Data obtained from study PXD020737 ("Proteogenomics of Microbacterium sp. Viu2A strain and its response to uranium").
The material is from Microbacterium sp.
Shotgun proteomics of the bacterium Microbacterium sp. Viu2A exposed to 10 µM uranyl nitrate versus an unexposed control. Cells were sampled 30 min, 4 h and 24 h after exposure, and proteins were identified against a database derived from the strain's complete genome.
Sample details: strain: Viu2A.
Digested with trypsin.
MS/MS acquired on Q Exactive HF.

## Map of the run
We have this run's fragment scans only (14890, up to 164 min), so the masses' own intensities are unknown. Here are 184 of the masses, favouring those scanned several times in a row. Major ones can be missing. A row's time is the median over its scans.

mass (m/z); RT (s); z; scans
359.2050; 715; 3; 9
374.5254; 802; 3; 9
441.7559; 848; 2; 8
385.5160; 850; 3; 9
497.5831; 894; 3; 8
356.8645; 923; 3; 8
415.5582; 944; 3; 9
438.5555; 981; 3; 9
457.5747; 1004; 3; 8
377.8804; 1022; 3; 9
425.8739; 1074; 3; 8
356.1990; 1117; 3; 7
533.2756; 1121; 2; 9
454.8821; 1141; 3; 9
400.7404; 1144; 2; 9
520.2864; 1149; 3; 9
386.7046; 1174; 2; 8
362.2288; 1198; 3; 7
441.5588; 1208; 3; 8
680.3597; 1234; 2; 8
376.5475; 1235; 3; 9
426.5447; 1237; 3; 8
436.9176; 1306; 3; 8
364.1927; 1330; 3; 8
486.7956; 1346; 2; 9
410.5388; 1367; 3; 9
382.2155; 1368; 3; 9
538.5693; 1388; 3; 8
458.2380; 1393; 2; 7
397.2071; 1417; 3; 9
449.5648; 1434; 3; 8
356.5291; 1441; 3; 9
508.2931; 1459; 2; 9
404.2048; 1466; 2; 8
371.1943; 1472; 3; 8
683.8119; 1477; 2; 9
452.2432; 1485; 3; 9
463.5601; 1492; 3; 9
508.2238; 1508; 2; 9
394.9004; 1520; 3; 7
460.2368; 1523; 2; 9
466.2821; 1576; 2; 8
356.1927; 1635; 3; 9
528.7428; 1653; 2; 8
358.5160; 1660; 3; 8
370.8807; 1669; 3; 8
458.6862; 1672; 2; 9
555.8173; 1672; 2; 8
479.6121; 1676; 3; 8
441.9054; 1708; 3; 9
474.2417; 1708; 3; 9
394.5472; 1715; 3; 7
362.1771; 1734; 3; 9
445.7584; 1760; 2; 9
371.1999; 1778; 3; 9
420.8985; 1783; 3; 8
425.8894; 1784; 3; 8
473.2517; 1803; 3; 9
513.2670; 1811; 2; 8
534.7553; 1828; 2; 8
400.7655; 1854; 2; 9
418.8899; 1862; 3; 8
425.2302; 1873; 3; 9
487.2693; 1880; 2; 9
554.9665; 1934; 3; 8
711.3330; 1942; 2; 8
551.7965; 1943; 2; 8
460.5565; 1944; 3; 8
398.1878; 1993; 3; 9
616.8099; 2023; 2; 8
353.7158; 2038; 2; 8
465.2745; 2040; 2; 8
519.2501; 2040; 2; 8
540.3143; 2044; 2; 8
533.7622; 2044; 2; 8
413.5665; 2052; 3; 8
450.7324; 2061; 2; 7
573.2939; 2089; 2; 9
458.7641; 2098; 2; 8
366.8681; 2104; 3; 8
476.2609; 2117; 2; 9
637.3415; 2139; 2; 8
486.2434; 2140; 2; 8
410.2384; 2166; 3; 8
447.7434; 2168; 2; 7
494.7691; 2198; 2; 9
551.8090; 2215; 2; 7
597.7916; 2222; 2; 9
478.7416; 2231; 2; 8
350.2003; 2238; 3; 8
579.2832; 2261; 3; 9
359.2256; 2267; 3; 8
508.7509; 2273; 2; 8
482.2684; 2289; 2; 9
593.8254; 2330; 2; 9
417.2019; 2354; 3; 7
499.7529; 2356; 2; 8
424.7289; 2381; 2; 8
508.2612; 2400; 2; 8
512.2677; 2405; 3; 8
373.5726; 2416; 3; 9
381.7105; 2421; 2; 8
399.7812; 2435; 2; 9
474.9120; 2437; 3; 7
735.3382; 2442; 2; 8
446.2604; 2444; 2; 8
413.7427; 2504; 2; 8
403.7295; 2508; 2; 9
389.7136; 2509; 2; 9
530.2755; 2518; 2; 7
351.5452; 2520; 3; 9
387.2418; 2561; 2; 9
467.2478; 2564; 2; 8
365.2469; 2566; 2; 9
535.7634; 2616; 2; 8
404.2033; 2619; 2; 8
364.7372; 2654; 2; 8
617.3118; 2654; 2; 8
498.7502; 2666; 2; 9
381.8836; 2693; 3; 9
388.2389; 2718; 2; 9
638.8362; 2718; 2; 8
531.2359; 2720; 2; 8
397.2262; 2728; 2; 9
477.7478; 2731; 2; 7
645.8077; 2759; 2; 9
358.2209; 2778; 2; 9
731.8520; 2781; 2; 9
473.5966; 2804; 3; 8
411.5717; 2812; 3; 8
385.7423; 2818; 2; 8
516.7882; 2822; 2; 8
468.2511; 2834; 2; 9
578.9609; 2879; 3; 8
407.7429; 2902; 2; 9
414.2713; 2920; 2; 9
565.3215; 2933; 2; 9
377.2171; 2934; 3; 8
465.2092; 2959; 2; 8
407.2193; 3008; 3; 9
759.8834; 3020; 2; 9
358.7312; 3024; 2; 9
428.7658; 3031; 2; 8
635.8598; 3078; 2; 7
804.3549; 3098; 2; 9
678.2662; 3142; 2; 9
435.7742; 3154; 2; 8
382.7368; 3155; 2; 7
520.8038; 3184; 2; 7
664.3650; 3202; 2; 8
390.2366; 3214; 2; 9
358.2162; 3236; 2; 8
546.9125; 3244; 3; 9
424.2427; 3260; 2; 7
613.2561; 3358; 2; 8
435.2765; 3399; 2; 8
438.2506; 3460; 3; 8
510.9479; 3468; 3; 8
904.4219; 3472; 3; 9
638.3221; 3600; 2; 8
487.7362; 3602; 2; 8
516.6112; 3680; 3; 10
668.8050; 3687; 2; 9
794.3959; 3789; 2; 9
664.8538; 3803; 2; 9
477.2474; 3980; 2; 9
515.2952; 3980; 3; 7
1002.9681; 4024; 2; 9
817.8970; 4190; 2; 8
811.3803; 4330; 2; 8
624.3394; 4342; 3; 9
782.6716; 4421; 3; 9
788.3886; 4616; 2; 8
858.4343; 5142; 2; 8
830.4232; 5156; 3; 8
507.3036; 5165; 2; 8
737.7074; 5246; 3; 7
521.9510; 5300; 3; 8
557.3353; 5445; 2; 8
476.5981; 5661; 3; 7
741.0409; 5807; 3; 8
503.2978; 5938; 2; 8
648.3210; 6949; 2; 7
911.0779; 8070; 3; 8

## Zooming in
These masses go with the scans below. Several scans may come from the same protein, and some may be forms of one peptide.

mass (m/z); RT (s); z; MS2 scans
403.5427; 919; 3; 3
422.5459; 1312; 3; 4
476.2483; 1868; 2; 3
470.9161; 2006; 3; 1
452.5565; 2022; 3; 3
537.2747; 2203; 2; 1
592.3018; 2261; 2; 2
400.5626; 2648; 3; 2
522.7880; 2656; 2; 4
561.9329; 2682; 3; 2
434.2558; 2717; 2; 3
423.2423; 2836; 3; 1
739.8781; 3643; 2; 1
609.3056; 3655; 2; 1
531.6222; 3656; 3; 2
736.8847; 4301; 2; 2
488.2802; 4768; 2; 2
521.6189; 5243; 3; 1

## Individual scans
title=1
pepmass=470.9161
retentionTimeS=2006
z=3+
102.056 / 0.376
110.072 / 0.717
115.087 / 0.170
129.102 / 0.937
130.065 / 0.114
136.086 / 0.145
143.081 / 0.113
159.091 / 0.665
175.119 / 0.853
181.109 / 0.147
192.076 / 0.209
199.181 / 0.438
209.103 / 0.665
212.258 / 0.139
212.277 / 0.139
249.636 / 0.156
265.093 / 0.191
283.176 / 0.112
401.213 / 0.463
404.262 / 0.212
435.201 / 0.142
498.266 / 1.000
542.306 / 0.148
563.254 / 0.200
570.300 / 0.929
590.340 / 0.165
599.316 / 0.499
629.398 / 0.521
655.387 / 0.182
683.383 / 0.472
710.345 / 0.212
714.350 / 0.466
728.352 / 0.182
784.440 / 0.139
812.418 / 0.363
Fragment ions:
- 175.119: y1
- 401.213: y3
- 498.266: y4
- 249.636: y4(2+)
- 599.316: y5
- 728.352: y6
- 570.300: b6
- 683.383: b7
- 812.418: b8
- 710.345: y6-18
- 542.306: a6
- 655.387: a7
- 115.087: int. AA-28
- 143.081: int. AA
- 102.056: E immonium
Candidate: ARAEAALETPPER
How sure: confident
From: GTPase Obg (obgE, A0AAJ5VDY9, Microbacterium maritypicum)

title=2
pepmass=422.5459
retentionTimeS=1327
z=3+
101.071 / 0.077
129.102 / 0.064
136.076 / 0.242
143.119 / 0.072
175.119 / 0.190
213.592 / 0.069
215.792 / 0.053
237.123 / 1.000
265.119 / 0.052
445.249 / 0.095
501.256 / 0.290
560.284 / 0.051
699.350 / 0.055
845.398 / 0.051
Fragment ions:
- 175.119: y1
- 445.249: y4
- 560.284: y5
- 501.256: y9(2+)
- 265.119: b2
- 699.350: y6-17
- 237.123: a2
- 101.071: Q immonium
- 136.076: Y immonium
Candidate: TYAVDRDAAQR
How sure: probable
From: SDR family oxidoreductase (NMQ05_07750, A0ACD4BAB1, Microbacterium maritypicum)

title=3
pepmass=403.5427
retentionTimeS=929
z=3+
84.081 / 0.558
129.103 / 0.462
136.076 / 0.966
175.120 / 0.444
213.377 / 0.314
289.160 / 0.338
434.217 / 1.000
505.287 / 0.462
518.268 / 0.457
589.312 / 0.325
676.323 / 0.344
Fragment ions:
- 175.120: y1
- 289.160: y2
- 518.268: y4
- 589.312: y5
- 434.217: b4
- 136.076: Y immonium
Candidate: GRGYVSATQNR
How sure: confident
From: DNA-directed RNA polymerase subunit alpha (NMQ05_14460, A0ACD4B485, Microbacterium maritypicum)

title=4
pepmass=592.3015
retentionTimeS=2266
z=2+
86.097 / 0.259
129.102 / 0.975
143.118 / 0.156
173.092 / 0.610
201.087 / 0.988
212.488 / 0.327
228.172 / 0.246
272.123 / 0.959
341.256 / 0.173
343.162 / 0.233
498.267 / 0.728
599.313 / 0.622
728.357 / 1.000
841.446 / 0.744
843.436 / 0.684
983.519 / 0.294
Relative to scan 1, this peptide measures about 227.14 Da lighter. Recurring here: that scan's y4, y5 and y6. Shifted by that mass: scan 1's b6 to 343.162 (b4 here).
Fragment ions:
- 498.267: y4
- 599.313: y5
- 728.357: y6
- 841.446: y7
- 983.519: y9
- 201.087: b2
- 272.123: b3
- 343.162: b4
- 173.092: a2
- 86.097: L/I immonium
Candidate: AEAALETPPER
How sure: confident
From: GTPase Obg (obgE, A0AAJ5VDY9, Microbacterium maritypicum)

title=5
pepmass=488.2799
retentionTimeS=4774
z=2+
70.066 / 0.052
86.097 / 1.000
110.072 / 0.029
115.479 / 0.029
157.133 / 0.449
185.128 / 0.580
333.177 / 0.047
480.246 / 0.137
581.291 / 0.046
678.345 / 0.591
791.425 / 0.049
Fragment ions:
- 333.177: y3
- 480.246: y4
- 581.291: y5
- 678.345: y6
- 791.425: y7
- 185.128: b2
- 157.133: a2
- 70.066: P immonium
- 86.097: L/I immonium
Candidate: ALIPTFGEK
How sure: confident
From: Probable malate:quinone oxidoreductase (mqo, A0A4Y4B1B1, Microbacterium maritypicum)

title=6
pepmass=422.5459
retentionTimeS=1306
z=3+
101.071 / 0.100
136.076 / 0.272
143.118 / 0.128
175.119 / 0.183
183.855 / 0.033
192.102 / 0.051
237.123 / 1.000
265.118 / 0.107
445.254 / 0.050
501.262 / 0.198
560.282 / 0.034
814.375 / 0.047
The same precursor as scan 2 and at about the same time. The peaks in common include scan 2's b2, y1, y4, y5 and y9(2+).
Fragment ions:
- 175.119: y1
- 445.254: y4
- 560.282: y5
- 501.262: y9(2+)
- 265.118: b2
- 237.123: a2
- 101.071: Q immonium
- 136.076: Y immonium
Candidate: TYAVDRDAAQR
How sure: probable
From: SDR family oxidoreductase (NMQ05_07750, A0ACD4BAB1, Microbacterium maritypicum)

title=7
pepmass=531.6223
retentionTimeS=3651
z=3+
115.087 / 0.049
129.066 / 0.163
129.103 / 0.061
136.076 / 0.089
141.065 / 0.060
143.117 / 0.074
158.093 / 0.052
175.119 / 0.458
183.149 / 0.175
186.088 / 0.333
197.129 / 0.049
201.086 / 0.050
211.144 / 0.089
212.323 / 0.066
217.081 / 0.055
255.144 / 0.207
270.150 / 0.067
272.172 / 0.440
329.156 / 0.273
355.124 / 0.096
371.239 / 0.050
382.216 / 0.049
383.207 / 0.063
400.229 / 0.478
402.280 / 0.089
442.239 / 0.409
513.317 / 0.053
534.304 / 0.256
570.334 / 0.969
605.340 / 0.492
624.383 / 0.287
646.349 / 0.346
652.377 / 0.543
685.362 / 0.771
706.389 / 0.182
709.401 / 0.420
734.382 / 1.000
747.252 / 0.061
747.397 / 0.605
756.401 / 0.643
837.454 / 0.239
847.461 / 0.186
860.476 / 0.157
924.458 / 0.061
Fragment ions:
- 175.119: y1
- 272.172: y2
- 400.229: y3
- 513.317: y4
- 570.334: y5
- 685.362: y6
- 756.401: y7
- 329.156: b3
- 442.239: b4
- 270.150: b5(2+)
- 652.377: b6
- 709.401: b7
- 837.454: b8
- 158.093: y1-17
- 255.144: y2-17
- 383.207: y3-17
- 924.458: y9-17
- 624.383: a6
- 183.149: int. LP-28
- 186.088: int. GQ
- 211.144: int. LP
Candidate: DGRLPLGQADGIQPR
How sure: confident
From: 3-hydroxybenzoate 4-monooxygenase (F6W70_14600, A0AAD3ZYF2, Microbacterium maritypicum)

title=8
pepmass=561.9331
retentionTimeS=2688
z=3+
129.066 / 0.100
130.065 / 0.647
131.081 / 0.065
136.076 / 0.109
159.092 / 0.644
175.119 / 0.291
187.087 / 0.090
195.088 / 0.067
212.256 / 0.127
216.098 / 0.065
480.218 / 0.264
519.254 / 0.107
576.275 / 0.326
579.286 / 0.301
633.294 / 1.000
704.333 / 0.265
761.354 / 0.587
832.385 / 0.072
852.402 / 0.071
Fragment ions:
- 175.119: y1
- 519.254: y5
- 576.275: y6
- 633.294: y7
- 704.333: y8
- 761.354: y9
- 832.385: y10
- 195.088: b2
- 480.218: b5
- 579.286: b6
- 852.402: b8
- 129.066: int. AG
- 216.098: int. SAG
- 159.092: W immonium
Candidate: GHDAVVWSAGAGGGSAER
How sure: confident
From: SDR family oxidoreductase (NMQ05_07750, A0ACD4BAB1, Microbacterium maritypicum)

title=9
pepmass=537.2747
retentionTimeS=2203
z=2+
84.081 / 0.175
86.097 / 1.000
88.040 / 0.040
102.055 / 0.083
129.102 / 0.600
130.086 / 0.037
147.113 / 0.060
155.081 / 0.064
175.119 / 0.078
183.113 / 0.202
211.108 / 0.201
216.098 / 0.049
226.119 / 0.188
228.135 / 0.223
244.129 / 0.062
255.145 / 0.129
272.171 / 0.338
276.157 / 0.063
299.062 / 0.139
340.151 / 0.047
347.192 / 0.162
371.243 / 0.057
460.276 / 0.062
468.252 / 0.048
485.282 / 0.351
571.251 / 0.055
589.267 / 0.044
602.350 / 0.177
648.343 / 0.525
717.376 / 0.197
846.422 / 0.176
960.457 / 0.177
Fragment ions:
- 147.113: y1
- 276.157: y2
- 347.192: y3
- 460.276: y4
- 602.350: y6
- 717.376: y7
- 846.422: y8
- 960.457: y9
- 228.135: b2
- 129.102: y1-18
- 130.086: y1-17
- 211.108: b2-17
- 340.151: b3-17
- 84.081: K-17 immonium
- 86.097: L/I immonium
- 88.040: D immonium
- 102.055: E immonium
Candidate: LNEDAALAEK
How sure: probable
From: Probable malate:quinone oxidoreductase (mqo, A0A4Y4B1B1, Microbacterium maritypicum)

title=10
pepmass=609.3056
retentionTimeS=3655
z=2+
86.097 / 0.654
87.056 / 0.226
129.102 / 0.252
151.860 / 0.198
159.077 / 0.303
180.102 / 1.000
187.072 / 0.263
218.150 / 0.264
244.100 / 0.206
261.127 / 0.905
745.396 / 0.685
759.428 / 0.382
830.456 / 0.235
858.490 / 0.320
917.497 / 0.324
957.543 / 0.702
Fragment ions:
- 218.150: y2
- 759.428: y7
- 830.456: y8
- 917.497: y9
- 187.072: b2
- 129.102: y1-18
- 159.077: a2
- 86.097: L/I immonium
- 87.056: N immonium
Candidate: DANSALDEAIAK
How sure: probable
From: Uncharacterized protein (NMQ05_11275, A0ACD4B225, Microbacterium maritypicum)

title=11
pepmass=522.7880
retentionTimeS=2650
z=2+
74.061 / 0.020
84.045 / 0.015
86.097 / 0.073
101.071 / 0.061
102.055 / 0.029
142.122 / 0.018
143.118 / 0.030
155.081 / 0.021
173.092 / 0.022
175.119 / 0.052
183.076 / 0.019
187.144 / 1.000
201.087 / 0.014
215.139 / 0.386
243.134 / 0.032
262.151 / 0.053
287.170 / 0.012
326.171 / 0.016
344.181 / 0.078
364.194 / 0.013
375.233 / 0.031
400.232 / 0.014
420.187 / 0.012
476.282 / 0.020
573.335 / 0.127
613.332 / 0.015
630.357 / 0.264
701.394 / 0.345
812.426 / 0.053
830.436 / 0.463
Fragment ions:
- 175.119: y1
- 262.151: y2
- 375.233: y3
- 476.282: y4
- 573.335: y5
- 287.170: y5(2+)
- 630.357: y6
- 701.394: y7
- 830.436: y8
- 215.139: b2
- 344.181: b3
- 613.332: y6-17
- 812.426: y8-18
- 326.171: b3-18
- 74.061: a1
- 187.144: a2
- 155.081: int. GP
- 173.092: int. EA-28
- 183.076: int. EA-18
- 201.087: int. EA
- 243.134: int. LE
- 84.045: E-18 immonium
- 86.097: L/I immonium
- 102.055: E immonium
Candidate: TLEAGPTLSR
How sure: confident
From: ABC transporter (F6W70_02880, A0A4Y4B4Q5, Microbacterium maritypicum)

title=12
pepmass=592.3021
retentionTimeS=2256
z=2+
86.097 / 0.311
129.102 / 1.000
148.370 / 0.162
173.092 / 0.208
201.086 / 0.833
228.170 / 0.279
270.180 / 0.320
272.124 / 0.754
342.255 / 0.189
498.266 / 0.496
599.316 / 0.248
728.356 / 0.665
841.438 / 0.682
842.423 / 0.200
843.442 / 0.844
The same precursor as scan 4 and at about the same time. The peaks in common include scan 4's b2, b3, y4, y5, y6 and y7.
Fragment ions:
- 498.266: y4
- 599.316: y5
- 728.356: y6
- 841.438: y7
- 201.086: b2
- 272.124: b3
- 173.092: a2
- 86.097: L/I immonium
Candidate: AEAALETPPER
How sure: confident
From: GTPase Obg (obgE, A0AAJ5VDY9, Microbacterium maritypicum)

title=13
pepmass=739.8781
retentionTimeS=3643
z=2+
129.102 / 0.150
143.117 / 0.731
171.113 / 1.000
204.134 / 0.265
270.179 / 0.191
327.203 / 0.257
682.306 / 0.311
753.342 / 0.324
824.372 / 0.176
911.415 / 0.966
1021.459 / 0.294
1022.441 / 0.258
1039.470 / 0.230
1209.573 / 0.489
Fragment ions:
- 204.134: y2
- 682.306: y6
- 753.342: y7
- 824.372: y8
- 911.415: y9
- 1039.470: y10
- 1209.573: y12
- 171.113: b2
- 270.179: b3
- 327.203: b4
- 129.102: y1-18
- 1021.459: y10-18
- 1022.441: y10-17
- 143.117: a2
Candidate: AVVGLQSAAGYEEGK
How sure: confident
From: GMP reductase (guaB1, A0AAD3ZZP7, Microbacterium maritypicum)

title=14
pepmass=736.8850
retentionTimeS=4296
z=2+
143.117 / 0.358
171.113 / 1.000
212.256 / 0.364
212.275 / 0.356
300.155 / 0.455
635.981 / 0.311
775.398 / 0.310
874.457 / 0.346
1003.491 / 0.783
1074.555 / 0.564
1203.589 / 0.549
Fragment ions:
- 775.398: y7
- 874.457: y8
- 1003.491: y9
- 1074.555: y10
- 1203.589: y11
- 171.113: b2
- 143.117: a2
- 300.155: int. AVE
Candidate: VAVEAEVDAETLAR
How sure: probable
From: Probable cell division protein WhiA (whiA, A0A4Y4B8D2, Microbacterium maritypicum)

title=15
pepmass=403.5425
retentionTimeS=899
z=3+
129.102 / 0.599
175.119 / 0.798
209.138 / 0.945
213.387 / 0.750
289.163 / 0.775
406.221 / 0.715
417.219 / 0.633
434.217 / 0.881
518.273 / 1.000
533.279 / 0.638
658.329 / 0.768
The same precursor as scan 3. Recurring here: scan 3's b4, y1, y2 and y4.
Fragment ions:
- 175.119: y1
- 289.163: y2
- 417.219: y3
- 518.273: y4
- 434.217: b4
- 533.279: b5
- 658.329: y6-18
- 406.221: a4
Candidate: GRGYVSATQNR
How sure: confident
From: DNA-directed RNA polymerase subunit alpha (NMQ05_14460, A0ACD4B485, Microbacterium maritypicum)

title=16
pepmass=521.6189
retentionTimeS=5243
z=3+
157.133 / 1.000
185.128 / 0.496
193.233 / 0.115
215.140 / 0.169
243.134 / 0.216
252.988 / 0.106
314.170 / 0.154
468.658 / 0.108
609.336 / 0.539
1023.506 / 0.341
Fragment ions:
- 609.336: y5
- 1023.506: y9
- 185.128: b2
- 314.170: b3
- 157.133: a2
- 215.140: int. LE-28
- 243.134: int. LE
Candidate: ALEILADEVPDHLK
How sure: probable
From: Probable cell division protein WhiA (whiA, A0A4Y4B8D2, Microbacterium maritypicum)

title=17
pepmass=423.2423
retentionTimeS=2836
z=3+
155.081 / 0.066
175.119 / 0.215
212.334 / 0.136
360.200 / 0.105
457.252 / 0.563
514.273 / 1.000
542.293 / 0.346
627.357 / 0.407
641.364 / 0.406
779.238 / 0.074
Fragment ions:
- 175.119: y1
- 360.200: y3
- 457.252: y4
- 514.273: y5
- 627.357: y6
- 542.293: b5
- 641.364: b6
- 155.081: int. GP
Candidate: KNDLAVLGPNAR
How sure: confident
From: Sugar phosphate nucleotidyltransferase (NMQ05_06225, A0ACD4B9V6, Microbacterium maritypicum)

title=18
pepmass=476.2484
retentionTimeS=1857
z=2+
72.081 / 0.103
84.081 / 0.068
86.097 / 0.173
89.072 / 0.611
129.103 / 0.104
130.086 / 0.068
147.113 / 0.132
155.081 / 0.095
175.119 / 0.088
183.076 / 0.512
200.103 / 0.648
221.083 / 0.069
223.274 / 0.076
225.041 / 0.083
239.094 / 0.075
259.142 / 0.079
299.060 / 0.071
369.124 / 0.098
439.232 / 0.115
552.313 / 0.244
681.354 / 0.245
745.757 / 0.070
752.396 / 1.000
Fragment ions:
- 175.119: y1
- 439.232: y3
- 552.313: y4
- 681.354: y5
- 752.396: y6
- 200.103: b2
- 259.142: y2-17
- 183.076: b2-17
- 86.097: L/I immonium
Candidate: AQAELYTR
How sure: confident
From: Flotillin (MLI01_29580, A0A4Y4BDU8, Microbacterium maritypicum)

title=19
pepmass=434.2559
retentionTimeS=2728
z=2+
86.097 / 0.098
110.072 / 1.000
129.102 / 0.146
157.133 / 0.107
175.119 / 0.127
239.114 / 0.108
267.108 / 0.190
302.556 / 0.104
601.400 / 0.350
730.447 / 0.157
Fragment ions:
- 175.119: y1
- 601.400: y5
- 730.447: y6
- 267.108: b2
- 239.114: a2
- 86.097: L/I immonium
- 110.072: H immonium
Candidate: HEIISLR
How sure: confident
From: Flotillin (MLI01_29580, A0A4Y4BDU8, Microbacterium maritypicum)

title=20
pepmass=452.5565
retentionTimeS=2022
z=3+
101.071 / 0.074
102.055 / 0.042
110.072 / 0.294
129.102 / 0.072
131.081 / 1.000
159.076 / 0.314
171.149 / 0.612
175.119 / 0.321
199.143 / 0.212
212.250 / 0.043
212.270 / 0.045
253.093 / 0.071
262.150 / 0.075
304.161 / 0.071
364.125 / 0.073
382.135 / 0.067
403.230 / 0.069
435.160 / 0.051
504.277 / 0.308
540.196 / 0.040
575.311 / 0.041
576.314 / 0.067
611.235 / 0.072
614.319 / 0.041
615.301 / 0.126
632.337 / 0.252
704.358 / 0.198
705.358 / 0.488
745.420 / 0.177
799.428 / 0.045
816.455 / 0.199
Fragment ions:
- 175.119: y1
- 304.161: y2
- 403.230: y3
- 504.277: y4
- 632.337: y5
- 745.420: y6
- 816.455: y7
- 159.076: b2
- 611.235: b6
- 614.319: y5-18
- 615.301: y5-17
- 799.428: y7-17
- 131.081: a2
- 253.093: int. DH
- 364.125: int. EDH-18
- 382.135: int. EDH
- 101.071: Q immonium
- 102.055: E immonium
- 110.072: H immonium
Candidate: SAEDHAIQTVER
How sure: confident
From: Acyl-CoA thioesterase 2 (F6W70_07915, A0AAD3X4U4, Microbacterium maritypicum)

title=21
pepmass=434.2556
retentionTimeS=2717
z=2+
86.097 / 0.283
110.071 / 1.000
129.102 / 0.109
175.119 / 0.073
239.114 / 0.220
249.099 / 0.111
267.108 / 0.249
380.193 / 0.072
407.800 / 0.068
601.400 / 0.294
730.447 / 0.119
The same precursor as scan 19 and at about the same time. Recurring here: scan 19's b2, y1, y5 and y6.
Fragment ions:
- 175.119: y1
- 601.400: y5
- 730.447: y6
- 267.108: b2
- 380.193: b3
- 249.099: b2-18
- 239.114: a2
- 86.097: L/I immonium
- 110.071: H immonium
Candidate: HEIISLR
How sure: confident
From: Flotillin (MLI01_29580, A0A4Y4BDU8, Microbacterium maritypicum)

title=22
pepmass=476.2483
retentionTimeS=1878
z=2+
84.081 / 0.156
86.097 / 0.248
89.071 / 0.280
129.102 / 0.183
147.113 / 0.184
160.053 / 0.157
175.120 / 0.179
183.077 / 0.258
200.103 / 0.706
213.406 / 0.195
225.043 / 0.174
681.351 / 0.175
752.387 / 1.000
Same precursor as scan 18 and at about the same time. The peaks in common include that scan's b2, y1, y5 and y6.
Fragment ions:
- 175.120: y1
- 681.351: y5
- 752.387: y6
- 200.103: b2
- 183.077: b2-17
- 86.097: L/I immonium
Candidate: AQAELYTR
How sure: probable
From: Flotillin (MLI01_29580, A0A4Y4BDU8, Microbacterium maritypicum)

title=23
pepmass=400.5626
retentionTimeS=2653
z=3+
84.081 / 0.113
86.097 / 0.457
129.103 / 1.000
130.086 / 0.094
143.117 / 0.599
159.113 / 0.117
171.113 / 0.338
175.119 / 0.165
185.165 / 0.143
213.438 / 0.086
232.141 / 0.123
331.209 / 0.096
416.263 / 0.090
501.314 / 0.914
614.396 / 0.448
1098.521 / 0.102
Fragment ions:
- 175.119: y1
- 232.141: y2
- 331.209: y3
- 501.314: y5
- 614.396: y6
- 171.113: b2
- 143.117: a2
- 84.081: K-17 immonium
- 86.097: L/I immonium
Candidate: VADGDKIGLVGR
How sure: confident
From: ABC-F family ATP-binding cassette domain-containing protein (PWF71_07410, A0AAJ6AQM1, Microbacterium maritypicum)

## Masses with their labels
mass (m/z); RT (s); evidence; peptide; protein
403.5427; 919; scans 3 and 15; GRGYVSATQNR; DNA-directed RNA polymerase subunit alpha (A0ACD4B485)
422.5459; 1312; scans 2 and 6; TYAVDRDAAQR; SDR family oxidoreductase (A0ACD4BAB1)
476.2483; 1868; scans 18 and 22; AQAELYTR; Flotillin (A0A4Y4BDU8)
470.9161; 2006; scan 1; ARAEAALETPPER; obgE
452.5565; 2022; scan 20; SAEDHAIQTVER; Acyl-CoA thioesterase 2 (A0AAD3X4U4)
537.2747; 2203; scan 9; LNEDAALAEK; mqo
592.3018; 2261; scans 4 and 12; AEAALETPPER; obgE
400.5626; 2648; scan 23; VADGDKIGLVGR; ABC-F family ATP-binding cassette domain-containing protein (A0AAJ6AQM1)
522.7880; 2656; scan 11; TLEAGPTLSR; ABC transporter (A0A4Y4B4Q5)
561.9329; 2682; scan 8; GHDAVVWSAGAGGGSAER; SDR family oxidoreductase (A0ACD4BAB1)
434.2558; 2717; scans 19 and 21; HEIISLR; Flotillin (A0A4Y4BDU8)
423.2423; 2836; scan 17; KNDLAVLGPNAR; Sugar phosphate nucleotidyltransferase (A0ACD4B9V6)
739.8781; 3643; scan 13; AVVGLQSAAGYEEGK; guaB1
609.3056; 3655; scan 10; DANSALDEAIAK; Uncharacterized protein (A0ACD4B225)
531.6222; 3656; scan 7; DGRLPLGQADGIQPR; 3-hydroxybenzoate 4-monooxygenase (A0AAD3ZYF2)
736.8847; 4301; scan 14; VAVEAEVDAETLAR; whiA
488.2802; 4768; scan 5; ALIPTFGEK; mqo
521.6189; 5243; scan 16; ALEILADEVPDHLK; whiA

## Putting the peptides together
- Scans 1, 4 and 12: 2 peptides of GTPase Obg (obgE, A0AAJ5VDY9, Microbacterium maritypicum). These scans cover residues 338-350 of its 499 residues.
- Scans 2, 6 and 8: 2 peptides of SDR family oxidoreductase (NMQ05_07750, A0ACD4BAB1, Microbacterium maritypicum). These scans cover residues 67-95 of its 218 residues.
- Scans 5 and 9: 2 peptides of Probable malate:quinone oxidoreductase (mqo, A0A4Y4B1B1, Microbacterium maritypicum). These scans cover residues 459-477 of its 490 residues.
- Scans 14 and 16: 2 peptides of Probable cell division protein WhiA (whiA, A0A4Y4B8D2, Microbacterium maritypicum). These scans cover residues 43-56 and 249-262 of its 325 residues.
- Scans 18, 19, 21 and 22: 2 peptides of Flotillin (MLI01_29580, A0A4Y4BDU8, Microbacterium maritypicum). These scans cover residues 90-96 and 318-325 of its 534 residues.